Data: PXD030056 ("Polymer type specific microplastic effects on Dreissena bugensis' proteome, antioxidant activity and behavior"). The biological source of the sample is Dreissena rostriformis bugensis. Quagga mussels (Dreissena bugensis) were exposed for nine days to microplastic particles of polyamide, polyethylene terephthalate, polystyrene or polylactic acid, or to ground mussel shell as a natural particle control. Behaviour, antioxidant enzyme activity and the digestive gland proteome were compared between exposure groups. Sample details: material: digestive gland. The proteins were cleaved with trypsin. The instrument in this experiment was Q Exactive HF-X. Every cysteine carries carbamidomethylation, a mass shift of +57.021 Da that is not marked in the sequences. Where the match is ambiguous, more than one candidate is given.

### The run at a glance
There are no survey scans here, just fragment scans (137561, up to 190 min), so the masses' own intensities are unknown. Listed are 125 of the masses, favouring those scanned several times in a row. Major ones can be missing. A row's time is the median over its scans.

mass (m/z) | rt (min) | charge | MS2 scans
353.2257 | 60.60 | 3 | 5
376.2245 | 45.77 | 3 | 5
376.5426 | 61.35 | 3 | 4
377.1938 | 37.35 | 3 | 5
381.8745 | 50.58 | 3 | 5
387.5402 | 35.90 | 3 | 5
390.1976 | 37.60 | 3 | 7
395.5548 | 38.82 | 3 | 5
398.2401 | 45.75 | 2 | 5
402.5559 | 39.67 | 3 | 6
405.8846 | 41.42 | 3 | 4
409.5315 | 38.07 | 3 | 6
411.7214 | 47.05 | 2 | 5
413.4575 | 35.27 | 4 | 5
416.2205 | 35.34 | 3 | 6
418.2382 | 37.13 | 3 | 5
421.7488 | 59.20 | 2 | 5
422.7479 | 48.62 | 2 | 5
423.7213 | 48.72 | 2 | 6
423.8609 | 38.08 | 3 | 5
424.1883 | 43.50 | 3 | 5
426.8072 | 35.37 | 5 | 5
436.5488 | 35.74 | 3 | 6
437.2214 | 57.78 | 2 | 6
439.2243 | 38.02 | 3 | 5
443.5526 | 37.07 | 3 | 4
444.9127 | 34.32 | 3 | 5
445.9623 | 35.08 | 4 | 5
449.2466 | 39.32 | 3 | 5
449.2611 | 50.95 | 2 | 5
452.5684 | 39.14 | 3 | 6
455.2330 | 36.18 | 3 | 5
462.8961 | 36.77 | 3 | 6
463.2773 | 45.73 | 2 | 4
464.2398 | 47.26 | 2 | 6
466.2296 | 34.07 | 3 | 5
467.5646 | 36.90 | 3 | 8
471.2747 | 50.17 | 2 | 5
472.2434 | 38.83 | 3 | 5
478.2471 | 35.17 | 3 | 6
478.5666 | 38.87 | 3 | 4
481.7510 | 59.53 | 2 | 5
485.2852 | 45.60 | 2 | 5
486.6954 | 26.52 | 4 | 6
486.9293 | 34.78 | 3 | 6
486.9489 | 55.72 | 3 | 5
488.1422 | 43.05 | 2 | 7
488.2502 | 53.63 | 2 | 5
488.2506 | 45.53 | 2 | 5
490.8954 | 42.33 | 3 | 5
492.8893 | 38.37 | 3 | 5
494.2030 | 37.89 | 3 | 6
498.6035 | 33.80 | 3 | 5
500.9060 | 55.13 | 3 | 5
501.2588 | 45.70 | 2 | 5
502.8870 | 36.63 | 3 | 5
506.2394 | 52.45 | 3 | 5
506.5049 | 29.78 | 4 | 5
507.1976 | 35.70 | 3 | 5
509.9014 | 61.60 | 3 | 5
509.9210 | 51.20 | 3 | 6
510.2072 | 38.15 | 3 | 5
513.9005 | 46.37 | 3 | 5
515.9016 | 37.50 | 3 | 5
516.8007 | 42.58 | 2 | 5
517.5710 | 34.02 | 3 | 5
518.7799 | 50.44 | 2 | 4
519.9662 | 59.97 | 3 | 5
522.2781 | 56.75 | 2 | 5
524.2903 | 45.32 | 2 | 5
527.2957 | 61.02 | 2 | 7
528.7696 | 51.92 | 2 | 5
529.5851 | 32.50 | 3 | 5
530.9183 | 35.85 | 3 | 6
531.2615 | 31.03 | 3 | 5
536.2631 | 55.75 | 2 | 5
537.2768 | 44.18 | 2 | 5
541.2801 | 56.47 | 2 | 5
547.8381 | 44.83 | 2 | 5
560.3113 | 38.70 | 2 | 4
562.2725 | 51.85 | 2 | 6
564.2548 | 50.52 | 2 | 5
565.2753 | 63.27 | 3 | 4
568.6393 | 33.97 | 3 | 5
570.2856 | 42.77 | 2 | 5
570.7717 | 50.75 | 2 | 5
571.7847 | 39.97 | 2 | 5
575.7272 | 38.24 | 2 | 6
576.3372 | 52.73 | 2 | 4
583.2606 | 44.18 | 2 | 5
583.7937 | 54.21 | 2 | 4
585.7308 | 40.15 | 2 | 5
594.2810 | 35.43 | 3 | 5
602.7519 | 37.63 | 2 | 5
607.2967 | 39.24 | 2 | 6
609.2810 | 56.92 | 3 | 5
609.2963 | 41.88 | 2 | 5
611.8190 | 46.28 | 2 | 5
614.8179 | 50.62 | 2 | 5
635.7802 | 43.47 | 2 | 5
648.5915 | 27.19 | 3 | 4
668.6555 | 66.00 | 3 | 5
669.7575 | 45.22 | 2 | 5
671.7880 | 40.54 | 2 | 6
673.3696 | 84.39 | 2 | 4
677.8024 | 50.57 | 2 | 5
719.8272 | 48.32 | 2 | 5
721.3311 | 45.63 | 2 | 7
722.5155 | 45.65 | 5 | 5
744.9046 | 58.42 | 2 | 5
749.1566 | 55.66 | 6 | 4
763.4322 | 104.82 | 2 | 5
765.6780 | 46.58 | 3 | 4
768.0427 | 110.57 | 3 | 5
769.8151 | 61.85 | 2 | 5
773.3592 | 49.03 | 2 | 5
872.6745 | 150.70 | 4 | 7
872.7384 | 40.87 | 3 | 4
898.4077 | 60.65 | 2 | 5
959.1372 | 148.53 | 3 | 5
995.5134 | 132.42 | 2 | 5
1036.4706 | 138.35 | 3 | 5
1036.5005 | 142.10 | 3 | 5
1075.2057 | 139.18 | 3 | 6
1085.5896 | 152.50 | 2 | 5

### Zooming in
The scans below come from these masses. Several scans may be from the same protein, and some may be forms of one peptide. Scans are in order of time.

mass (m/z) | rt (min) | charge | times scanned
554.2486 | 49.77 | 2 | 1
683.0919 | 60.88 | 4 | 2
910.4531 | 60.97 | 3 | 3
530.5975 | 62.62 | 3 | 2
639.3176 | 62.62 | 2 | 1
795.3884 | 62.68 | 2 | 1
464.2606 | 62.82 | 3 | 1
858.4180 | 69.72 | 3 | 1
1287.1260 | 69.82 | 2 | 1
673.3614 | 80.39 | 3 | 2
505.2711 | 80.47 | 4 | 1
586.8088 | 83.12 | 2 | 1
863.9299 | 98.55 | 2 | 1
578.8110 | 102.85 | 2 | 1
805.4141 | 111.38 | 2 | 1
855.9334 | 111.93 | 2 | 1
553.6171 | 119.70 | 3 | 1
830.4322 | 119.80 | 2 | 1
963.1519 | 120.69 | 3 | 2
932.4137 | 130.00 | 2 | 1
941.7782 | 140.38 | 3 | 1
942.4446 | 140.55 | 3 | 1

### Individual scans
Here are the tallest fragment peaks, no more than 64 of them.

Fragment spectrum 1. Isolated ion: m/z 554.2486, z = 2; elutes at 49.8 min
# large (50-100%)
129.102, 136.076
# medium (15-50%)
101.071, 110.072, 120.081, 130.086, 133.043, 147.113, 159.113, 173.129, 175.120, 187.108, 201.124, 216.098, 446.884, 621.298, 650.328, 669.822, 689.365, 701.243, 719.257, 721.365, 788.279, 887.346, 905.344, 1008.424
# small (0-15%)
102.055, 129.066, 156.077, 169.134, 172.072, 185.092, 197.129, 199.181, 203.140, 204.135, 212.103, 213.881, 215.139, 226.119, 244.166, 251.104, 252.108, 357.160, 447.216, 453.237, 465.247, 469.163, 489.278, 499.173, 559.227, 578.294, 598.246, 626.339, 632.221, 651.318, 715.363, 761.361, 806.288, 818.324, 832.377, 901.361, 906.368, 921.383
Interpreted peaks:
imm(H): 110.072
imm(C(cam)): 133.043
imm(Y): 136.076
a(2): 159.113
b(2): 187.108
y(2): 203.140
internal GGH: 252.108
y(4): 453.237
b(6): 598.246
y(8): 761.361
b(8): 818.324
b(9)-18: 887.346
y(9): 921.383
y(10): 1008.424
Candidate: VSCGGHGYSLA, 99%
Protein: Acyl-coenzyme A oxidase (DPMN_183113, A0A9D4DHL7, Dreissena polymorpha)

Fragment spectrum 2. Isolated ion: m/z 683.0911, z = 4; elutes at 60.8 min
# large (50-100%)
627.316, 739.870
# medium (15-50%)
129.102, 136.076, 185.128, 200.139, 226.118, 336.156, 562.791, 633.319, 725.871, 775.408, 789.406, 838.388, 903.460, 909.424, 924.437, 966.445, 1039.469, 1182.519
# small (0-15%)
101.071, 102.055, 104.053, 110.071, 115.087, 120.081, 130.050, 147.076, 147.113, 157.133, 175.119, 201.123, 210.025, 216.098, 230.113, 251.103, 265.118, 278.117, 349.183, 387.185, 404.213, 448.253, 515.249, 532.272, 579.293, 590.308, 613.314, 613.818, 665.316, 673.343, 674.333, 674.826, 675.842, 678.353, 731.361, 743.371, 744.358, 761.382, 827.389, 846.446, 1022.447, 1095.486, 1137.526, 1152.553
Interpreted peaks:
imm(Q): 101.071
imm(E): 102.055
y(1)-18: 129.102
imm(Y): 136.076
y(1): 147.113
internal PQ: 226.118
internal QT: 230.113
y(3)-17: 387.185
y(3): 404.213
y(4): 532.272
b(10)^2: 562.791
b(11)^2: 627.316
y(5): 633.319
b(12)^2: 675.842
b(13)-17^2: 731.361
b(13)^2: 739.870
y(6)-18: 743.371
y(6)-17: 744.358
y(6): 761.382
b(14)^2: 789.406
b(16)^2: 903.460
y(7): 924.437
y(8)-17: 1022.447
y(8): 1039.469
y(9): 1152.553
Candidate: RQTEIRPGGEEPQVIDYQTQQEK, 99%
Protein: Acyl-coenzyme A oxidase (DPMN_183113, A0A9D4DHL7, Dreissena polymorpha)
Probable co-eluting peptide: LASEGACVMVSSR (2+, m/z 683.83): y(1) 175.119, b(2) 185.128, y(3) 349.183, y(4) 448.253, y(5) 579.293, y(7) 838.388, y(8) 909.424, y(9) 966.445, y(10) 1095.486, y(11) 1182.519

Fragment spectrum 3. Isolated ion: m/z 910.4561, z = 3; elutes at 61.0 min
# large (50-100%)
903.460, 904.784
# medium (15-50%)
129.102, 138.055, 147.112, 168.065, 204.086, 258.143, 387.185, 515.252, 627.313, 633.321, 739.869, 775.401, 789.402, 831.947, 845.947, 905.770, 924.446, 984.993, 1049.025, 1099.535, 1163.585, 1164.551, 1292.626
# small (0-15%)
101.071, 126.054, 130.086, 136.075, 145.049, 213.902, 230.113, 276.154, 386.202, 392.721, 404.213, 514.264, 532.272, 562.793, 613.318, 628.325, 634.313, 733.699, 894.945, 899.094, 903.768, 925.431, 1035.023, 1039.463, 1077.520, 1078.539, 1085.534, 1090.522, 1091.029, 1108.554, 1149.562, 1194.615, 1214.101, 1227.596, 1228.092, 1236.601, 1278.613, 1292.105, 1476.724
The same neutral mass as scan 2, at another charge and at about the same time. The peaks in common include that scan's b(14)^2, b(16)^2, y(1), y(3), y(4), y(5), y(7) and y(8).
Interpreted peaks:
imm(Q): 101.071
y(1)-18: 129.102
y(1)-17: 130.086
imm(Y): 136.075
y(1): 147.112
internal QT: 230.113
y(2)-18: 258.143
y(2): 276.154
y(3)-18: 386.202
y(3)-17: 387.185
b(6)^2: 392.721
y(3): 404.213
y(4)-18: 514.264
b(4): 515.252
y(4): 532.272
b(10)^2: 562.793
b(11)^2: 627.313
y(5): 633.321
b(13)^2: 739.869
b(14)^2: 789.402
b(15)^2: 845.947
b(16)-17^2: 894.945
b(16)^2: 903.460
parent-17^3: 904.784
y(7): 924.446
b(17)^2: 984.993
y(8): 1039.463
b(18)^2: 1049.025
b(19)-18^2: 1090.522
b(19)-17^2: 1091.029
b(19)^2: 1099.535
b(20)^2: 1163.585
y(21)-18^2: 1214.101
b(21)^2: 1227.596
b(21)^2 isotope: 1228.092
b(11)-17: 1236.601
y(22)-17^2: 1278.613
b(22)^2: 1292.105
y(12): 1476.724
Candidate: RQTEIRPGGEEPQVIDYQTQQEK, 99%
Protein: Acyl-coenzyme A oxidase (DPMN_183113, A0A9D4DHL7, Dreissena polymorpha)

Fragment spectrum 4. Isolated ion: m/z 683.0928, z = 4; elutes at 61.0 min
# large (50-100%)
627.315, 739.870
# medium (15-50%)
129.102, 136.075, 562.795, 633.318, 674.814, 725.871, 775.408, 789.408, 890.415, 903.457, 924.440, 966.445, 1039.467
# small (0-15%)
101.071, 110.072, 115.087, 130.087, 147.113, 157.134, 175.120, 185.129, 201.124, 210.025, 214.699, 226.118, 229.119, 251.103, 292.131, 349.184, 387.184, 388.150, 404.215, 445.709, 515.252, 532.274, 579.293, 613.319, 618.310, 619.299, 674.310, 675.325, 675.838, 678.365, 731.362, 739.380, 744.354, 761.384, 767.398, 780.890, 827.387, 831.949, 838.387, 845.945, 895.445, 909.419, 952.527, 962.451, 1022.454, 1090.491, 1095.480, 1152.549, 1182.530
The same neutral mass as scan 3, in a different charge state and at about the same time. Shared peaks include that scan's b(15)^2, b(16)^2, y(1), y(3), y(4), y(5), y(7) and y(8).
Interpreted peaks:
imm(Q): 101.071
y(1)-18: 129.102
y(1)-17: 130.087
imm(Y): 136.075
y(1): 147.113
internal ID-28: 201.124
internal PQ: 226.118
internal ID: 229.119
internal YQ: 292.131
y(3)-17: 387.184
y(3): 404.215
b(4): 515.252
y(4): 532.274
b(10)^2: 562.795
b(11)-18^2: 618.310
b(11)^2: 627.315
y(5): 633.318
b(12)^2: 675.838
b(13)-17^2: 731.362
b(13)^2: 739.870
y(6)-17: 744.354
y(6): 761.384
b(14)-17^2: 780.890
b(14)^2: 789.408
b(15)^2: 845.945
b(16)^2: 903.457
y(7): 924.440
y(8)-17: 1022.454
y(8): 1039.467
y(9): 1152.549
Candidate: RQTEIRPGGEEPQVIDYQTQQEK, 99%
Protein: Acyl-coenzyme A oxidase (DPMN_183113, A0A9D4DHL7, Dreissena polymorpha)
Probable co-eluting peptide: LASEGACVMVSSR (2+, m/z 683.83): y(1) 175.120, b(2) 185.129, y(3) 349.184, y(5) 579.293, y(7) 838.387, y(9) 966.445, y(11) 1182.530

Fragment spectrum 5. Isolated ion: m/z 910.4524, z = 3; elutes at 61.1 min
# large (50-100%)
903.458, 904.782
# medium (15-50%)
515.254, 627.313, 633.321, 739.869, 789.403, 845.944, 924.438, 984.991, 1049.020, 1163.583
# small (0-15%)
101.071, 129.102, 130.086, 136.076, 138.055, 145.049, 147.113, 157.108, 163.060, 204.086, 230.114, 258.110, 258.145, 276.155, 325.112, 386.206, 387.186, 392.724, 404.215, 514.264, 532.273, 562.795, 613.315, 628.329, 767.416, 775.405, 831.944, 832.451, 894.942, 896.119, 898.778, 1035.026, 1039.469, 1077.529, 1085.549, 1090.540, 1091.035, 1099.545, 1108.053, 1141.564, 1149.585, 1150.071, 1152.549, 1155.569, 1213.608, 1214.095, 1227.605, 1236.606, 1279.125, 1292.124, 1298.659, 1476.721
The same neutral mass as scan 2, at another charge and at about the same time. Recurring here: that scan's b(16)^2, y(1), y(3), y(4), y(5), y(7), y(8) and y(9).
Interpreted peaks:
imm(Q): 101.071
y(1)-18: 129.102
y(1)-17: 130.086
imm(Y): 136.076
y(1): 147.113
internal QT: 230.114
internal QE: 258.110
y(2)-18: 258.145
y(2): 276.155
y(3)-18: 386.206
y(3)-17: 387.186
b(6)^2: 392.724
y(3): 404.215
y(4)-18: 514.264
b(4): 515.254
y(4): 532.273
b(10)^2: 562.795
b(11)^2: 627.313
y(5): 633.321
b(13)^2: 739.869
b(6)-17: 767.416
b(14)^2: 789.403
b(15)^2: 845.944
b(16)-17^2: 894.942
b(16)^2: 903.458
parent-17^3: 904.782
y(7): 924.438
b(17)^2: 984.991
y(8): 1039.469
b(18)^2: 1049.020
b(19)-18^2: 1090.540
b(19)-17^2: 1091.035
b(19)^2: 1099.545
y(19)^2: 1108.053
y(9): 1152.549
b(20)^2: 1163.583
y(21)-18^2: 1214.095
b(21)^2: 1227.605
b(11)-17: 1236.606
b(22)^2: 1292.124
y(12): 1476.721
Candidate: RQTEIRPGGEEPQVIDYQTQQEK, 99%
Protein: Acyl-coenzyme A oxidase (DPMN_183113, A0A9D4DHL7, Dreissena polymorpha)

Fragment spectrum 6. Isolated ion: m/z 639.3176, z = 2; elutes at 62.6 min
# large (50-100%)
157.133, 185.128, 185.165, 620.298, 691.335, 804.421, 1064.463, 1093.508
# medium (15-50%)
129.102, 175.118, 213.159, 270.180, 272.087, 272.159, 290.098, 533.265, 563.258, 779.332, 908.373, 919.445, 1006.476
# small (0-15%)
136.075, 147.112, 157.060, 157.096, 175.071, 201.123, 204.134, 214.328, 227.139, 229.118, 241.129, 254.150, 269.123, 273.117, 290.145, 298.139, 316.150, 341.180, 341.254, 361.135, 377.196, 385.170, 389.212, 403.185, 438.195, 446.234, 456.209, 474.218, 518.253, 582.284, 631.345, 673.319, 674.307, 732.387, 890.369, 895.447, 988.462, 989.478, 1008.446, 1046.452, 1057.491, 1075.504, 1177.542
Interpreted peaks:
internal GV-28: 129.102
internal SS-18: 157.060
internal GV: 157.096
a(2): 157.133
internal SS: 175.071
y(1): 175.118
b(2): 185.128
internal LS: 201.123
internal DL: 229.118
b(3)-18: 254.150
internal SSD-18: 272.087
b(3): 272.159
y(2)-17: 273.117
internal SSD: 290.098
y(2): 290.145
internal SDL-18: 298.139
internal SDL: 316.150
b(4)-18: 341.180
y(3): 389.212
y(4): 446.234
b(5)-18: 456.209
b(5): 474.218
y(5): 533.265
y(6): 620.298
y(7)-18: 673.319
y(7)-17: 674.307
y(7): 691.335
y(8): 804.421
y(9): 919.445
y(10)-18: 988.462
y(10): 1006.476
y(11)-18: 1075.504
y(11): 1093.508
Candidate: ALSSDLASSGVDR, 99%
Protein: Acyl-coenzyme A oxidase (DPMN_183113, A0A9D4DHL7, Dreissena polymorpha)

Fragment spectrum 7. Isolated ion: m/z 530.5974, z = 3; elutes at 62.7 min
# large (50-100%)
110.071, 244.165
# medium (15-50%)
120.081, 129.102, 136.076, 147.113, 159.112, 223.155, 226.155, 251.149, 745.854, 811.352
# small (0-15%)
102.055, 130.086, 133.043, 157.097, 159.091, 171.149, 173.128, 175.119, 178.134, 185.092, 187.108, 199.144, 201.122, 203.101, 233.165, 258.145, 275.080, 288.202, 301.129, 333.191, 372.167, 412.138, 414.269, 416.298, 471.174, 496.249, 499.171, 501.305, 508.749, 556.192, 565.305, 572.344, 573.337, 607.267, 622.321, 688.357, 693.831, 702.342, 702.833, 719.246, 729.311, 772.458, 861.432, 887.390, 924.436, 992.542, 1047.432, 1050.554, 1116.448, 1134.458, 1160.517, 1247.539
Interpreted peaks:
imm(H): 110.071
y(1)-18: 129.102
y(1)-17: 130.086
imm(C(cam)): 133.043
imm(Y): 136.076
y(1): 147.113
a(2): 159.112
internal SL-28: 173.128
b(2): 187.108
internal SL: 201.122
y(2)-18: 226.155
y(2): 244.165
internal SGL: 258.145
internal CGG: 275.080
internal CGGH: 412.138
y(4): 414.269
y(5): 501.305
y(11)^2: 565.305
y(6): 572.344
y(13)^2: 622.321
y(14)-17^2: 693.831
y(14)^2: 702.342
y(15)^2: 745.854
y(8): 772.458
y(10): 992.542
Candidate: VSCGGHGYSLASGLPK, 99%
Protein: Acyl-coenzyme A oxidase (DPMN_183113, A0A9D4DHL7, Dreissena polymorpha)

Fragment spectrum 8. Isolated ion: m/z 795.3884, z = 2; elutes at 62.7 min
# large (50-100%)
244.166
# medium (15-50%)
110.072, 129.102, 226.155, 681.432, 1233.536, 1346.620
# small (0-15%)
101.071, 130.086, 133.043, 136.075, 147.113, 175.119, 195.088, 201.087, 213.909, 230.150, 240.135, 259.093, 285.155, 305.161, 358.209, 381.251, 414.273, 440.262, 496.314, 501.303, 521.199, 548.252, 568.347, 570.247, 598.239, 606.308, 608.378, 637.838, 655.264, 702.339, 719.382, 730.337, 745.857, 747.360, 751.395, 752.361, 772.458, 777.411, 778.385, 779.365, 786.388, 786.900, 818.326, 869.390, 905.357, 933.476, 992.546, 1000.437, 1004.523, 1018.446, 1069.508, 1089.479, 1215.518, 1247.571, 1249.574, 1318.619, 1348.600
Same neutral mass as scan 7, at another charge and at about the same time. Recurring here: scan 7's y(1), y(2), y(4), y(5), y(8), y(10), y(14)^2 and y(15)^2.
Interpreted peaks:
imm(H): 110.072
y(1)-18: 129.102
y(1)-17: 130.086
imm(C(cam)): 133.043
imm(Y): 136.075
y(1): 147.113
internal GH: 195.088
y(2)-18: 226.155
y(2): 244.166
y(4): 414.273
y(5): 501.303
a(6): 570.247
b(6): 598.239
b(7): 655.264
y(14)^2: 702.339
y(15)^2: 745.857
y(8): 772.458
parent-18^2: 786.388
b(8): 818.326
b(9): 905.357
y(10): 992.546
b(10)-18: 1000.437
b(10): 1018.446
b(11): 1089.479
b(13)-18: 1215.518
b(13): 1233.536
a(14): 1318.619
b(14): 1346.620
Candidate: VSCGGHGYSLASGLPK, 99%
Protein: Acyl-coenzyme A oxidase (DPMN_183113, A0A9D4DHL7, Dreissena polymorpha)

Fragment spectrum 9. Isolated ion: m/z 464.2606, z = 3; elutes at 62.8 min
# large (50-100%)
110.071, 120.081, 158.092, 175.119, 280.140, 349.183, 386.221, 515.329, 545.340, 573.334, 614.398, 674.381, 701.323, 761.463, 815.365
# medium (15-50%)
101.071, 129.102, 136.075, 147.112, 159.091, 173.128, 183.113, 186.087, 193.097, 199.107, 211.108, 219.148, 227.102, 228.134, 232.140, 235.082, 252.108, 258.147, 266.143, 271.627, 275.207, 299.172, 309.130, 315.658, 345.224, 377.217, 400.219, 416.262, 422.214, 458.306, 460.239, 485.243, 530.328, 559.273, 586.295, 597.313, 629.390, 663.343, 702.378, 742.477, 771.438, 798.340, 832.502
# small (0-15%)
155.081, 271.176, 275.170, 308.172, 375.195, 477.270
Interpreted peaks:
imm(Q): 101.071
imm(H): 110.071
imm(F): 120.081
y(1)-17: 158.092
y(1): 175.119
b(2)-17: 235.082
b(2): 252.108
y(2)-17: 271.176
b(5)-17^2: 271.627
b(5)^2: 280.140
internal HGI: 308.172
b(3): 309.130
b(6)^2: 315.658
y(3): 416.262
b(4): 422.214
y(4): 515.329
b(5): 559.273
y(5): 614.398
y(6): 761.463
y(7): 832.502
Candidate: NHGIHAFVVQIR, 99%
Protein: Acyl-coenzyme A oxidase (DPMN_183113, A0A9D4DHL7, Dreissena polymorpha)

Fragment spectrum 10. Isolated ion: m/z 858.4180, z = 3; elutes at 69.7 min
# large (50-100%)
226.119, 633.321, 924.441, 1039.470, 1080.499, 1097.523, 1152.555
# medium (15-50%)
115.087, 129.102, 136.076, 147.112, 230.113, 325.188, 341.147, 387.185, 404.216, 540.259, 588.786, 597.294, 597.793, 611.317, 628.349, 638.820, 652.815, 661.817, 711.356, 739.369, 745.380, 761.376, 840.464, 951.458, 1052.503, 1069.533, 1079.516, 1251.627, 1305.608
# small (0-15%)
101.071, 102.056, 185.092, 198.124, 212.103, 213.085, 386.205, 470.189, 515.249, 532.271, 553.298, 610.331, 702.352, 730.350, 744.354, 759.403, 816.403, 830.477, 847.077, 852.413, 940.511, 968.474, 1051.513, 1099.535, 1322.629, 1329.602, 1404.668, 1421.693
Relative to scan 2, the neutral mass is about 156.10 Da lighter. The peaks in common include scan 2's y(1), y(3), y(4), y(5), y(6), y(7), y(8) and y(9). Moved by the same mass, divided by the ion's charge: that scan's b(12)^2 to 597.793 (b(11)^2 here), b(13)^2 to 661.817 (b(12)^2 here), b(14)^2 to 711.356 (b(13)^2 here).
Interpreted peaks:
a(1): 101.071
imm(E): 102.056
y(1)-18: 129.102
imm(Y): 136.076
y(1): 147.112
internal PQ-28: 198.124
b(2)-18: 212.103
b(2)-17: 213.085
internal PQ: 226.119
b(2): 230.113
internal PQV: 325.188
b(3)-18: 341.147
y(3)-18: 386.205
y(3)-17: 387.185
y(3): 404.216
internal PGGEE: 470.189
y(4)-17: 515.249
y(4): 532.271
b(10)-18^2: 540.259
internal PQVID: 553.298
b(11)-18^2: 588.786
b(11)^2: 597.793
b(5)-18: 610.331
b(5)-17: 611.317
b(5): 628.349
y(5): 633.321
b(12)-18^2: 652.815
b(12)^2: 661.817
b(13)-18^2: 702.352
b(13)^2: 711.356
y(12)-17^2: 730.350
y(6)-17: 744.354
y(6): 761.376
b(15)-18^2: 816.403
parent-18^3: 852.413
y(7): 924.441
b(9)-17: 951.458
b(9): 968.474
y(8): 1039.470
y(18)^2: 1051.513
a(10): 1069.533
b(10)-18: 1079.516
b(10)-17: 1080.499
b(10): 1097.523
y(19)-17^2: 1099.535
y(9): 1152.555
y(10): 1251.627
b(12)-17: 1305.608
b(12): 1322.629
b(13)-17: 1404.668
b(13): 1421.693
Candidate: QTEIRPGGEEPQVIDYQTQQEK, 99%
Protein: Acyl-coenzyme A oxidase (DPMN_183113, A0A9D4DHL7, Dreissena polymorpha)

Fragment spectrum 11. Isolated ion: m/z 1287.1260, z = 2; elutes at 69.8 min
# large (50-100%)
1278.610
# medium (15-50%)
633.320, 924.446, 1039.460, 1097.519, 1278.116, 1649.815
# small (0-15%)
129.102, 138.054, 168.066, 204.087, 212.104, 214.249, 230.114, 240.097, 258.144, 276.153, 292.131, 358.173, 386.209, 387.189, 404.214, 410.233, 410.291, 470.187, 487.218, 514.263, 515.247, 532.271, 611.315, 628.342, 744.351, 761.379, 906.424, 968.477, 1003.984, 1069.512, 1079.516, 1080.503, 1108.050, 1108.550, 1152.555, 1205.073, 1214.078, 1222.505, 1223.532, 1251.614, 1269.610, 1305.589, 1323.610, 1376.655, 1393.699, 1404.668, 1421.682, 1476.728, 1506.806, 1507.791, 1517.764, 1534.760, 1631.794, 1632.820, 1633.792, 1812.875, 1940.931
Same neutral mass as scan 10, in a different charge state and at about the same time. Shared peaks include scan 10's y(3), y(4), y(5), y(6), y(7), y(8), y(9) and y(10).
Interpreted peaks:
y(1)-18: 129.102
b(2)-18: 212.104
b(2): 230.114
y(2)-18: 258.144
y(2): 276.153
internal YQ: 292.131
internal QTQ: 358.173
y(3)-18: 386.209
y(3)-17: 387.189
y(3): 404.214
internal PGGEE: 470.187
y(4)-18: 514.263
y(4)-17: 515.247
y(4): 532.271
b(5)-17: 611.315
b(5): 628.342
y(5): 633.320
y(6)-17: 744.351
y(6): 761.379
y(7)-18: 906.424
y(7): 924.446
b(9): 968.477
y(8): 1039.460
b(10)-18: 1079.516
b(10)-17: 1080.503
b(10): 1097.519
y(19)^2: 1108.050
y(19)^2 isotope: 1108.550
y(9): 1152.555
b(21)-18^2: 1205.073
b(21)^2: 1214.078
y(10): 1251.614
parent-18^2: 1278.116
parent-17^2: 1278.610
b(12)-17: 1305.589
a(13): 1393.699
b(13)-17: 1404.668
b(13): 1421.682
y(12): 1476.728
b(14)-17: 1517.764
b(14): 1534.760
b(15)-18: 1631.794
b(15): 1649.815
b(16): 1812.875
b(17): 1940.931
Candidate: QTEIRPGGEEPQVIDYQTQQEK, 99%
Protein: Acyl-coenzyme A oxidase (DPMN_183113, A0A9D4DHL7, Dreissena polymorpha)

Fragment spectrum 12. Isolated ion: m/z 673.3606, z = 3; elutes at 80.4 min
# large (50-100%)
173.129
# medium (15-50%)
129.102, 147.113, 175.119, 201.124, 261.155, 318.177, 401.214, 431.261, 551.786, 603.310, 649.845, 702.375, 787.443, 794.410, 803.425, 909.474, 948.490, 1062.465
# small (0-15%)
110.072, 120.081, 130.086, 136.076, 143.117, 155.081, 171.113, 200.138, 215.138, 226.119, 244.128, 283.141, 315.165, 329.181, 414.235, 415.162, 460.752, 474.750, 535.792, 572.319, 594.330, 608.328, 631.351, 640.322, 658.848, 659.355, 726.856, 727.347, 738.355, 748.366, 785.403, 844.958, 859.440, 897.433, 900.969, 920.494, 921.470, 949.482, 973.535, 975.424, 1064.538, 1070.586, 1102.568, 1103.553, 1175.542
Interpreted peaks:
imm(H): 110.072
y(1)-18: 129.102
y(1)-17: 130.086
internal GI-28: 143.117
y(1): 147.113
internal PG: 155.081
internal GI: 171.113
a(2): 173.129
b(2): 201.124
internal IT: 215.138
y(2)-17: 244.128
y(2): 261.155
y(3): 318.177
y(4)-17: 414.235
y(4): 431.261
b(8)^2: 474.750
y(11)^2: 535.792
b(10)^2: 551.786
y(6): 603.310
b(11)^2: 608.328
b(12)-18^2: 649.845
b(12)^2: 658.848
b(12)^2 isotope: 659.355
y(7): 702.375
b(6): 738.355
y(15)^2: 787.443
b(15)^2: 794.410
y(8): 803.425
y(16)^2: 844.958
y(17)-17^2: 900.969
y(17)^2: 909.474
a(8): 920.494
b(8): 948.490
y(10): 973.535
y(11): 1070.586
b(10): 1102.568
Candidate: SLEDHRPLPGITVGDIGNK, 99%
Protein: Acyl-coenzyme A oxidase (DPMN_183113, A0A9D4DHL7, Dreissena polymorpha)

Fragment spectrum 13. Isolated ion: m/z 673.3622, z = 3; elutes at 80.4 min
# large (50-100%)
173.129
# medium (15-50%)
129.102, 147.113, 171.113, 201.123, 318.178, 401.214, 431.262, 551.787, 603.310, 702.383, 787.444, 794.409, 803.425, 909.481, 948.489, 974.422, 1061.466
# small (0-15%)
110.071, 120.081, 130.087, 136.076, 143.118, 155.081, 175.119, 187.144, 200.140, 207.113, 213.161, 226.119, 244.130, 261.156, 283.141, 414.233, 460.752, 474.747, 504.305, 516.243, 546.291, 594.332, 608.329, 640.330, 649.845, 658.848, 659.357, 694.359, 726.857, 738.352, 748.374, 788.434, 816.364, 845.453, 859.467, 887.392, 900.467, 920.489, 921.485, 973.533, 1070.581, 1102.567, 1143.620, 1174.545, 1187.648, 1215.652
The same precursor as scan 12 and at about the same time. Shared peaks include scan 12's y(4), y(6), y(7), y(8), y(10), y(11), y(15)^2 and y(17)^2.
Interpreted peaks:
imm(H): 110.071
y(1)-18: 129.102
y(1)-17: 130.087
y(1): 147.113
internal PG: 155.081
a(2): 173.129
b(2): 201.123
y(2)-17: 244.130
y(2): 261.156
y(3): 318.178
y(4)-17: 414.233
y(4): 431.262
b(8)^2: 474.747
internal HRPL: 504.305
y(5): 546.291
b(10)^2: 551.787
y(6): 603.310
b(11)^2: 608.329
b(12)-18^2: 649.845
b(12)^2: 658.848
y(7): 702.383
b(6): 738.352
y(15)^2: 787.444
b(15)^2: 794.409
y(8): 803.425
y(17)-18^2: 900.467
y(17)^2: 909.481
b(8): 948.489
y(10): 973.533
y(11): 1070.581
b(10): 1102.567
a(11): 1187.648
b(11): 1215.652
Candidate: SLEDHRPLPGITVGDIGNK, 99%
Protein: Acyl-coenzyme A oxidase (DPMN_183113, A0A9D4DHL7, Dreissena polymorpha)
Probable co-eluting peptide: VALSSANWDPER (2+, m/z 672.83): b(2) 171.113, y(1) 175.119, y(3) 401.214, y(4) 516.243, y(6) 816.364, y(9) 1061.466, y(10) 1174.545

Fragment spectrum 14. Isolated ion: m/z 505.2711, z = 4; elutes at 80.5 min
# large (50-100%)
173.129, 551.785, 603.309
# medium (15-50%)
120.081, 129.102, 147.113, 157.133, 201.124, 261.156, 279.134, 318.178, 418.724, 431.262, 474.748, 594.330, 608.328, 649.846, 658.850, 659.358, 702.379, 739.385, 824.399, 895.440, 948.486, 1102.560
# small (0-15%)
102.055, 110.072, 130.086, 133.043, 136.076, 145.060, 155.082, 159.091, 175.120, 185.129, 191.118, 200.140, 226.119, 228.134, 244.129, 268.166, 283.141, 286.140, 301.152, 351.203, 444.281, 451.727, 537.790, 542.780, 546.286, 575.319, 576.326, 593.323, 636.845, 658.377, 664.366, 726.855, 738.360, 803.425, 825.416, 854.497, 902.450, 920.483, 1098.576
The same neutral mass as scan 12, at another charge and at about the same time. The peaks in common include that scan's b(12)^2, y(1), y(2), y(3), y(4), y(6), y(7) and y(8).
Interpreted peaks:
imm(E): 102.055
imm(H): 110.072
y(1)-18: 129.102
y(1)-17: 130.086
y(1): 147.113
internal PG: 155.082
a(2): 173.129
b(2): 201.124
y(2)-17: 244.129
y(2): 261.156
internal LPG: 268.166
internal GDI: 286.140
y(3)-17: 301.152
y(3): 318.178
y(4): 431.262
b(8)^2: 474.748
b(10)-18^2: 542.780
y(5): 546.286
b(10)^2: 551.785
y(6): 603.309
b(11)^2: 608.328
b(12)-18^2: 649.846
b(12)^2: 658.850
y(7): 702.379
b(6): 738.360
y(8): 803.425
b(8): 948.486
b(10): 1102.560
Candidate: SLEDHRPLPGITVGDIGNK, 99%
Protein: Acyl-coenzyme A oxidase (DPMN_183113, A0A9D4DHL7, Dreissena polymorpha)

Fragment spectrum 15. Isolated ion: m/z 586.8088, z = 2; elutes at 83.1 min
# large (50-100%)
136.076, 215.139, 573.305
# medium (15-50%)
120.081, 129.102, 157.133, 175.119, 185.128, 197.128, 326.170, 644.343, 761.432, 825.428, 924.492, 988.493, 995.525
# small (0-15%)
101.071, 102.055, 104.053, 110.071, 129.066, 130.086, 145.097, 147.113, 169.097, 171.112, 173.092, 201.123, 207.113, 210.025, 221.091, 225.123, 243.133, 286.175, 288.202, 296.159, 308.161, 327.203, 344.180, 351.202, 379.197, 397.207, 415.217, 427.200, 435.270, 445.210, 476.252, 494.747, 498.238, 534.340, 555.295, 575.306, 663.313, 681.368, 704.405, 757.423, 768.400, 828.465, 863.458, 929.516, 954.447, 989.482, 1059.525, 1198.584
Interpreted peaks:
imm(M): 104.053
imm(F): 120.081
imm(Y): 136.076
a(2): 157.133
y(1): 175.119
b(2): 185.128
y(2): 288.202
y(3): 435.270
y(8)^2: 494.747
y(4): 534.340
y(5): 681.368
y(6)-64: 704.405
y(7)-64: 761.432
y(6): 768.400
y(7): 825.428
y(8)-64: 924.492
y(8): 988.493
y(9)-64: 995.525
y(9): 1059.525
Candidate: IAYGSM[+15.9949]VFIR, 99%
Protein: Acyl-coenzyme A oxidase (DPMN_183113, A0A9D4DHL7, Dreissena polymorpha)
Probable co-eluting peptide: EITALAPPTMK (2+, m/z 586.32): y(1) 147.113, b(2) 243.133, b(3) 344.180, y(3) 379.197, b(4) 415.217, y(4) 476.252, y(5) 573.305, y(6) 644.343, y(7) 757.423, y(8) 828.465

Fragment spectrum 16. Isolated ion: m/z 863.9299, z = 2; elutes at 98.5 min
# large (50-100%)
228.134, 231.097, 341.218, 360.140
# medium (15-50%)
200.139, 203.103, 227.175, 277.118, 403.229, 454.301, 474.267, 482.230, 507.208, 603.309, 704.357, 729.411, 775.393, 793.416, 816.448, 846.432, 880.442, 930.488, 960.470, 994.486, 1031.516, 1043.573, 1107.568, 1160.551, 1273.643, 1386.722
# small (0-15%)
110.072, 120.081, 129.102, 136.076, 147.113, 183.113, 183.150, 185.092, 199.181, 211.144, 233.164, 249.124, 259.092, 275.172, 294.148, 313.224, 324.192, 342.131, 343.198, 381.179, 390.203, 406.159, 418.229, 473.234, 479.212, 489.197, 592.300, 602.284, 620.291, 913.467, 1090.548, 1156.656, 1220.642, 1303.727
Interpreted peaks:
imm(F): 120.081
y(1)-18: 129.102
y(1): 147.113
a(2): 203.103
b(2): 231.097
y(2)-17: 277.118
y(2): 294.148
b(3)-18: 342.131
b(3): 360.140
y(3): 381.179
internal EFI: 390.203
internal EEF: 406.159
y(4)-64: 418.229
a(4): 479.212
y(4): 482.230
b(4)-18: 489.197
b(4): 507.208
a(5): 592.300
b(5)-18: 602.284
b(5): 620.291
y(7)-64: 729.411
y(7)-18: 775.393
y(7): 793.416
y(8)-64: 816.448
y(8): 880.442
y(9)-64: 930.488
y(9): 994.486
y(10)-64: 1043.573
y(10)-17: 1090.548
y(10): 1107.568
y(11)-64: 1156.656
y(11): 1220.642
y(12)-64: 1303.727
Candidate: TEEFIINSPTLTSM[+15.9949]K, 99%
Protein: Acyl-coenzyme A oxidase (DPMN_183113, A0A9D4DHL7, Dreissena polymorpha)
Probable co-eluting peptide: NLILIEANAATEAGAQK (2+, m/z 863.97): b(2) 228.134, y(2) 275.172, b(3) 341.218, y(4) 403.229, b(4) 454.301, y(5) 474.267, y(6) 603.309, y(7) 704.357, y(9) 846.432, y(10) 960.470, y(11) 1031.516, y(12) 1160.551, y(13) 1273.643, y(14) 1386.722

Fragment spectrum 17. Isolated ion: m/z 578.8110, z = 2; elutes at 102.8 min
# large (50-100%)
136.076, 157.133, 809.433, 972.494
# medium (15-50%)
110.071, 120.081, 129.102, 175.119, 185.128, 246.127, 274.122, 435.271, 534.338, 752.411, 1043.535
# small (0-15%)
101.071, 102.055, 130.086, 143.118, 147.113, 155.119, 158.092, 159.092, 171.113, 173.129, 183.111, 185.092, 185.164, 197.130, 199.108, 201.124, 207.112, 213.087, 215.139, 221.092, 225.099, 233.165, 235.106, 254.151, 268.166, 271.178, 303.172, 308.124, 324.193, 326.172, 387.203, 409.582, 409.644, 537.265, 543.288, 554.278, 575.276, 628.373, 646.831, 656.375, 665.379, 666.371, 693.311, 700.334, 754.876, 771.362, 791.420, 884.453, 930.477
Against scan 15, this peptide measures about 16.00 Da lighter. Shared peaks include scan 15's b(2), y(1), y(3) and y(4). Shifted by that mass: scan 15's y(5) to 665.379, y(6) to 752.411, y(7) to 809.433, y(8) to 972.494, y(9) to 1043.535.
Interpreted peaks:
imm(F): 120.081
imm(Y): 136.076
a(2): 157.133
y(1)-17: 158.092
y(1): 175.119
b(2): 185.128
internal AY-28: 207.112
internal YG: 221.092
internal AY: 235.106
y(2)-17: 271.178
internal YGS: 308.124
b(4)-18: 387.203
y(3): 435.271
y(4): 534.338
y(5): 665.379
y(6): 752.411
y(7)-18: 791.420
y(7): 809.433
y(8): 972.494
y(9): 1043.535
Candidate: IAYGSMVFIR, 99%
Protein: Acyl-coenzyme A oxidase (DPMN_183113, A0A9D4DHL7, Dreissena polymorpha)

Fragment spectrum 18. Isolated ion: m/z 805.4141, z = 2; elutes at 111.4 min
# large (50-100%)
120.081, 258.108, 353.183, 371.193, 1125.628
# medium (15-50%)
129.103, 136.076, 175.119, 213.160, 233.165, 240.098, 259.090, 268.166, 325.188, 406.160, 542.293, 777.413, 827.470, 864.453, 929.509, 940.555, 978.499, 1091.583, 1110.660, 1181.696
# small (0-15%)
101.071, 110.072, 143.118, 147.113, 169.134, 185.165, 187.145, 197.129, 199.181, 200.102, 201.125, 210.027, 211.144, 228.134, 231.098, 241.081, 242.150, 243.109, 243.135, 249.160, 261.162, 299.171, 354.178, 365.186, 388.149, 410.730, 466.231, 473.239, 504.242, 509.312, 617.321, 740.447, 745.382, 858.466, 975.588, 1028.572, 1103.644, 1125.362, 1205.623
Interpreted peaks:
imm(F): 120.081
y(1)-18: 129.103
y(1): 147.113
a(2): 231.098
b(2)-18: 241.081
b(2): 259.090
y(3): 365.186
b(3)-18: 388.149
b(3): 406.160
y(4): 466.231
y(7): 777.413
y(8): 864.453
y(9): 978.499
y(10): 1091.583
Candidate: EEFIINSPTLTSMK, 99%
Protein: Acyl-coenzyme A oxidase (DPMN_183113, A0A9D4DHL7, Dreissena polymorpha)

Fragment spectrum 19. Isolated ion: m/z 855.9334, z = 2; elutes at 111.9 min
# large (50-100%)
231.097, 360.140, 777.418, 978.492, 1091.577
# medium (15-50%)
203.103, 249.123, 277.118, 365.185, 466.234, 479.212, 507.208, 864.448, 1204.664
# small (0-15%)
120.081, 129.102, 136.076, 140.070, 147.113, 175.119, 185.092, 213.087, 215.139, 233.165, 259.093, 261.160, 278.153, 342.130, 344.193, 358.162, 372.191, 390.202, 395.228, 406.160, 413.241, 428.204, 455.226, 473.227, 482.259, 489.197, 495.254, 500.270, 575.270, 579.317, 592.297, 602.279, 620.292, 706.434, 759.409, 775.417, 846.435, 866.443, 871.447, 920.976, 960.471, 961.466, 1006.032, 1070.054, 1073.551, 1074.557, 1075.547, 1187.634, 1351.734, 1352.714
Compared with scan 16, this peptide measures about 15.99 Da lighter. The peaks in common include that scan's b(2), b(3), b(4), b(5) and y(1). Shifted by that mass: scan 16's y(2) to 278.153, y(3) to 365.185, y(4) to 466.234, y(7) to 777.418, y(8) to 864.448.
Interpreted peaks:
imm(F): 120.081
y(1)-18: 129.102
y(1): 147.113
internal SP: 185.092
a(2): 203.103
b(2)-18: 213.087
internal TL: 215.139
b(2): 231.097
internal FI-28: 233.165
internal EF-28: 249.123
internal EE: 259.093
internal FI: 261.160
internal EF: 277.118
y(2): 278.153
b(3)-18: 342.130
b(3): 360.140
y(3): 365.185
internal EFI-18: 372.191
internal EFI: 390.202
internal EEF: 406.160
internal PTLT: 413.241
y(4): 466.234
a(4): 479.212
b(4)-18: 489.197
internal PTLTS: 500.270
b(4): 507.208
y(5): 579.317
a(5): 592.297
b(5)-18: 602.279
b(5): 620.292
y(7)-18: 759.409
y(7): 777.418
y(8)-18: 846.435
y(8): 864.448
y(9)-17: 961.466
y(9): 978.492
y(10)-17: 1074.557
y(10): 1091.577
y(11)-17: 1187.634
y(11): 1204.664
y(12): 1351.734
Candidate: TEEFIINSPTLTSMK, 99%
Protein: Acyl-coenzyme A oxidase (DPMN_183113, A0A9D4DHL7, Dreissena polymorpha)

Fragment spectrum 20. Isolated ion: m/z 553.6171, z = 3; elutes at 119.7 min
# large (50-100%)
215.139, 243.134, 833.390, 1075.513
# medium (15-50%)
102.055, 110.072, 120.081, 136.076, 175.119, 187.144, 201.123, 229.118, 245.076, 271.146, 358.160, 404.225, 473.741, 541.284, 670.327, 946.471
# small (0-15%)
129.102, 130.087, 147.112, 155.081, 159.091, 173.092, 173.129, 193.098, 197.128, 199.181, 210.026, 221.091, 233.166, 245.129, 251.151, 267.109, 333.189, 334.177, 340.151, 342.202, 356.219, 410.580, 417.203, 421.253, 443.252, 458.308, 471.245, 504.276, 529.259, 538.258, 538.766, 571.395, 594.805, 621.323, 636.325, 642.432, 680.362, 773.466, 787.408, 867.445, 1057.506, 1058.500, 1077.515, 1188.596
Interpreted peaks:
imm(E): 102.055
imm(H): 110.072
imm(Y): 136.076
y(1): 175.119
internal DL-28: 201.123
a(2): 215.139
internal DL: 229.118
b(2): 243.134
internal ED: 245.076
internal EH: 267.109
y(5)^2: 271.146
y(3): 333.189
b(3)-18: 340.151
internal DLI: 342.202
internal LIE: 356.219
b(3): 358.160
y(4): 404.225
y(7)^2: 417.203
a(4): 443.252
b(4): 471.245
y(8)^2: 473.741
y(9)-18^2: 529.259
y(9)^2: 538.258
y(5): 541.284
y(10)^2: 594.805
y(6): 670.327
y(7): 833.390
y(8): 946.471
y(9)-18: 1057.506
y(9)-17: 1058.500
y(9): 1075.513
y(10): 1188.596
Candidate: LEDLIELYEHAASR, 99%
Protein: Acyl-coenzyme A oxidase (DPMN_183113, A0A9D4DHL7, Dreissena polymorpha)

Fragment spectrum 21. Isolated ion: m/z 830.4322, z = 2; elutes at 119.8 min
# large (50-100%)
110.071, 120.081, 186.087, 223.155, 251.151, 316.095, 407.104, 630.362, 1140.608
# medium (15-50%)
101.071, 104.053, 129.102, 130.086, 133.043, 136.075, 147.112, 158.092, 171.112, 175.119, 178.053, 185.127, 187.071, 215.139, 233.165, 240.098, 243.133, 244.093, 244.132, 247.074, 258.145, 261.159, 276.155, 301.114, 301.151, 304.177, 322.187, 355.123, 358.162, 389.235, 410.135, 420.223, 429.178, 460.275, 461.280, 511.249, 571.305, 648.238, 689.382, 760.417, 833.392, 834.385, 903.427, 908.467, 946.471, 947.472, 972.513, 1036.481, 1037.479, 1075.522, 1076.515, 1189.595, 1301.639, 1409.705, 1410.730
Interpreted peaks:
imm(H): 110.071
imm(Y): 136.075
y(1)-17: 158.092
y(1): 175.119
a(2): 215.139
b(2): 243.133
b(3): 358.162
y(7): 833.392
y(8): 946.471
y(8) isotope: 947.472
y(9): 1075.522
Candidate: LEDLIELYEHAASR isolated at M+1, 60%
Protein: Acyl-coenzyme A oxidase (DPMN_183113, A0A9D4DHL7, Dreissena polymorpha), if the peptide is right

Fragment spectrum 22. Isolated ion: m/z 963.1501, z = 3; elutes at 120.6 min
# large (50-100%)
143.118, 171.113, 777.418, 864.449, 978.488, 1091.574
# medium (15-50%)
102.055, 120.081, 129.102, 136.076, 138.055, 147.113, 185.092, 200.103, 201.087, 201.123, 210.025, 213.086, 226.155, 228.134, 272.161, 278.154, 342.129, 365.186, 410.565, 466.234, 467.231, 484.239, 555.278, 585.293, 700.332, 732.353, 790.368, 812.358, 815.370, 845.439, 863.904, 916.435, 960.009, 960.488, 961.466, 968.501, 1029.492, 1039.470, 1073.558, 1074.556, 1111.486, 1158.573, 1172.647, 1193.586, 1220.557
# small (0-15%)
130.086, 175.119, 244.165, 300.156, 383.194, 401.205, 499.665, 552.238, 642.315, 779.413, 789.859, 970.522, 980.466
Compared with scan 19, this peptide measures about 1176.58 Da heavier. Recurring here: that scan's y(1), y(2), y(3), y(4), y(7), y(8), y(9) and y(10).
Interpreted peaks:
imm(E): 102.055
imm(F): 120.081
y(1)-18: 129.102
y(1)-17: 130.086
imm(Y): 136.076
a(2): 143.118
y(1): 147.113
b(2): 171.113
internal SP: 185.092
internal DP: 213.086
internal PK: 226.155
internal IN: 228.134
a(3): 272.161
y(2): 278.154
b(3): 300.156
y(3): 365.186
b(4)-18: 383.194
b(4): 401.205
y(4): 466.234
b(5)-18: 484.239
b(6)-18: 555.278
internal PKTEEF: 732.353
y(7): 777.418
y(8): 864.449
y(9)-18: 960.488
y(9)-17: 961.466
y(17)^2: 968.501
y(9): 978.488
y(10)-18: 1073.558
y(10)-17: 1074.556
y(10): 1091.574
y(21)^2: 1193.586
Candidate: GLETTATYDPKTEEFIINSPTLTSMK, 99%
Protein: Acyl-coenzyme A oxidase (DPMN_183113, A0A9D4DHL7, Dreissena polymorpha)

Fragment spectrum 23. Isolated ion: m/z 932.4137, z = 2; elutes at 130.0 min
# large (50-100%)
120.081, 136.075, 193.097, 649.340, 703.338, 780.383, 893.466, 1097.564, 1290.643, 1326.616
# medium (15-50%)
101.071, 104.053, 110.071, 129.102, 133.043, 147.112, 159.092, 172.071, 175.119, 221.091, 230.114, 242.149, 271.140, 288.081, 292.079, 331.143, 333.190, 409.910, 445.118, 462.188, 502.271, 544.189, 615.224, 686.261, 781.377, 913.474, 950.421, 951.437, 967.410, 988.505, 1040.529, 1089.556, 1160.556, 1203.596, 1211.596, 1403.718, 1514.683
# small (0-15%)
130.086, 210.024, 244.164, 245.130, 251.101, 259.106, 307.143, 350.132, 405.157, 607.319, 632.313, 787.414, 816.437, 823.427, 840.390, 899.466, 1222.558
Interpreted peaks:
imm(M): 104.053
imm(F): 120.081
imm(Y): 136.075
internal NG: 172.071
y(1): 175.119
a(2): 193.097
b(2): 221.091
internal LM: 245.130
b(3): 350.132
y(4): 502.271
y(5)-17: 632.313
y(5): 649.340
y(6): 780.383
y(7): 893.466
y(8): 1040.529
y(9): 1097.564
y(10): 1211.596
y(11): 1326.616
y(13): 1514.683
Candidate: GYEGMDNGFLMFNNVR, 99%
Protein: Acyl-coenzyme A oxidase (DPMN_183113, A0A9D4DHL7, Dreissena polymorpha)

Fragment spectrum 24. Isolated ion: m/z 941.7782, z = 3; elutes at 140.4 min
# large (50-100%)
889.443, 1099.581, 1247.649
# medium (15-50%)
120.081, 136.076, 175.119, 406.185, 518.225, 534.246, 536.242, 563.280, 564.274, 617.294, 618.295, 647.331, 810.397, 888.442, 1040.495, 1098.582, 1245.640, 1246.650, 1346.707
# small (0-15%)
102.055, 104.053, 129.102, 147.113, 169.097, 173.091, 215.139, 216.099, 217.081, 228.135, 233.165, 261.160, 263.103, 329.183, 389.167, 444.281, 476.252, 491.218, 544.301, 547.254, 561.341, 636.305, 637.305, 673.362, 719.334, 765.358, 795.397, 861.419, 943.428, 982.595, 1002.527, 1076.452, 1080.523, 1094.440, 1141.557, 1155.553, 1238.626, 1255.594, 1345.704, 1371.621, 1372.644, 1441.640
Interpreted peaks:
imm(E): 102.055
imm(M): 104.053
imm(F): 120.081
imm(Y): 136.076
y(1): 175.119
a(2): 233.165
b(2): 261.160
internal TNI: 329.183
y(3)-17: 389.167
y(3): 406.185
b(4): 476.252
y(4): 534.246
y(5): 647.331
b(6)-17: 673.362
y(6): 810.397
y(8): 1040.495
y(9): 1141.557
y(10): 1255.594
y(12): 1441.640
Candidate: IFTNITPAMTYEGENTVMYLQCAR, 90%
Protein: Acyl-coenzyme A oxidase (DPMN_183113, A0A9D4DHL7, Dreissena polymorpha)

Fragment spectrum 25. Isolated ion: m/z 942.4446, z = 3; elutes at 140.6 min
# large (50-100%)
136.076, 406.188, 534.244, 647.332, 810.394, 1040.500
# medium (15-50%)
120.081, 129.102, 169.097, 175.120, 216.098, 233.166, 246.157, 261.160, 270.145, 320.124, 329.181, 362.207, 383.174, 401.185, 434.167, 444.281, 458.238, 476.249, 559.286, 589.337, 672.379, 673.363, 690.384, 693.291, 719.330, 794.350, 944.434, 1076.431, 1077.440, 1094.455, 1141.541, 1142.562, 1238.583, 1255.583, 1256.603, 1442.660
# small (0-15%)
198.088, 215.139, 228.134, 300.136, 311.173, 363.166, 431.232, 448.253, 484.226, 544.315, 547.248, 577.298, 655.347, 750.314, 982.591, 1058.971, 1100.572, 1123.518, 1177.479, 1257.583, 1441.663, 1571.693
Interpreted peaks:
imm(F): 120.081
imm(Y): 136.076
internal PA: 169.097
y(1): 175.120
internal TN-18: 198.088
internal IT: 215.139
internal TN: 216.098
internal NI: 228.134
a(2): 233.166
y(2): 246.157
b(2): 261.160
internal TPA: 270.145
internal PAM: 300.136
internal TNI-18: 311.173
internal TNI: 329.181
b(3): 362.207
internal FTN: 363.166
internal TPAM: 401.185
y(3): 406.188
a(4): 448.253
b(4)-18: 458.238
b(4): 476.249
y(4): 534.244
b(5): 589.337
y(5): 647.332
b(6)-18: 672.379
b(6)-17: 673.363
b(6): 690.384
internal PAMTYE: 693.291
y(6): 810.394
y(8): 1040.500
y(18)-17^2: 1058.971
y(9): 1141.541
y(10)-17: 1238.583
y(10): 1255.583
y(12): 1441.663
y(12) isotope: 1442.660
Candidate: IFTNITPAMTYEGENTVMYLQCAR isolated at M+2, 99%
Protein: Acyl-coenzyme A oxidase (DPMN_183113, A0A9D4DHL7, Dreissena polymorpha)

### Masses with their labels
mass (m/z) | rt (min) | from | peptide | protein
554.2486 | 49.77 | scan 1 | VSCGGHGYSLA | Acyl-coenzyme A oxidase (A0A9D4DHL7)
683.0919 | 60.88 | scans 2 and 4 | RQTEIRPGGEEPQVIDYQTQQEK | Acyl-coenzyme A oxidase (A0A9D4DHL7)
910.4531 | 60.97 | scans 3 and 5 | RQTEIRPGGEEPQVIDYQTQQEK | Acyl-coenzyme A oxidase (A0A9D4DHL7)
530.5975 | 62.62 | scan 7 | VSCGGHGYSLASGLPK | Acyl-coenzyme A oxidase (A0A9D4DHL7)
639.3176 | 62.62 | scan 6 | ALSSDLASSGVDR | Acyl-coenzyme A oxidase (A0A9D4DHL7)
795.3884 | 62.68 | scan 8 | VSCGGHGYSLASGLPK | Acyl-coenzyme A oxidase (A0A9D4DHL7)
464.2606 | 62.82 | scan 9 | NHGIHAFVVQIR | Acyl-coenzyme A oxidase (A0A9D4DHL7)
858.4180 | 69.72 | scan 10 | QTEIRPGGEEPQVIDYQTQQEK | Acyl-coenzyme A oxidase (A0A9D4DHL7)
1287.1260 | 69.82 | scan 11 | QTEIRPGGEEPQVIDYQTQQEK | Acyl-coenzyme A oxidase (A0A9D4DHL7)
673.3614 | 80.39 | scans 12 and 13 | SLEDHRPLPGITVGDIGNK | Acyl-coenzyme A oxidase (A0A9D4DHL7)
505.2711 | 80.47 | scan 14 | SLEDHRPLPGITVGDIGNK | Acyl-coenzyme A oxidase (A0A9D4DHL7)
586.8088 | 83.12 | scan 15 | IAYGSM[+15.9949]VFIR | Acyl-coenzyme A oxidase (A0A9D4DHL7)
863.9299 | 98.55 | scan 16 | TEEFIINSPTLTSM[+15.9949]K | Acyl-coenzyme A oxidase (A0A9D4DHL7)
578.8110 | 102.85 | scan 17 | IAYGSMVFIR | Acyl-coenzyme A oxidase (A0A9D4DHL7)
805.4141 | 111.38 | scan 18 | EEFIINSPTLTSMK | Acyl-coenzyme A oxidase (A0A9D4DHL7)
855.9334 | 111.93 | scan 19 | TEEFIINSPTLTSMK | Acyl-coenzyme A oxidase (A0A9D4DHL7)
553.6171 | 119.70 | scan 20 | LEDLIELYEHAASR | Acyl-coenzyme A oxidase (A0A9D4DHL7)
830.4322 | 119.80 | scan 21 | LEDLIELYEHAASR isolated at M+1 (uncertain) | Acyl-coenzyme A oxidase (A0A9D4DHL7), if the peptide is right
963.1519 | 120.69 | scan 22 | GLETTATYDPKTEEFIINSPTLTSMK | Acyl-coenzyme A oxidase (A0A9D4DHL7)
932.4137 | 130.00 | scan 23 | GYEGMDNGFLMFNNVR | Acyl-coenzyme A oxidase (A0A9D4DHL7)
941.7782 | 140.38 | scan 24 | IFTNITPAMTYEGENTVMYLQCAR | Acyl-coenzyme A oxidase (A0A9D4DHL7)
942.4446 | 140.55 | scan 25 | IFTNITPAMTYEGENTVMYLQCAR isolated at M+2 | Acyl-coenzyme A oxidase (A0A9D4DHL7)

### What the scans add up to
- Scans 1, 2, 3, 4, 5, 6, 7, 8, 9, 10, 11, 12, 13, 14, 15, 16, 17, 18, 19, 20, 22, 23, 24 and 25: 14 peptides of Acyl-coenzyme A oxidase (DPMN_183113, A0A9D4DHL7, Dreissena polymorpha). These scans cover residues 177-202, 227-257, 259-274, 301-310, 336-358, 407-419, 422-461 and 499-512 of its 556 residues. Scan 21 may belong here too.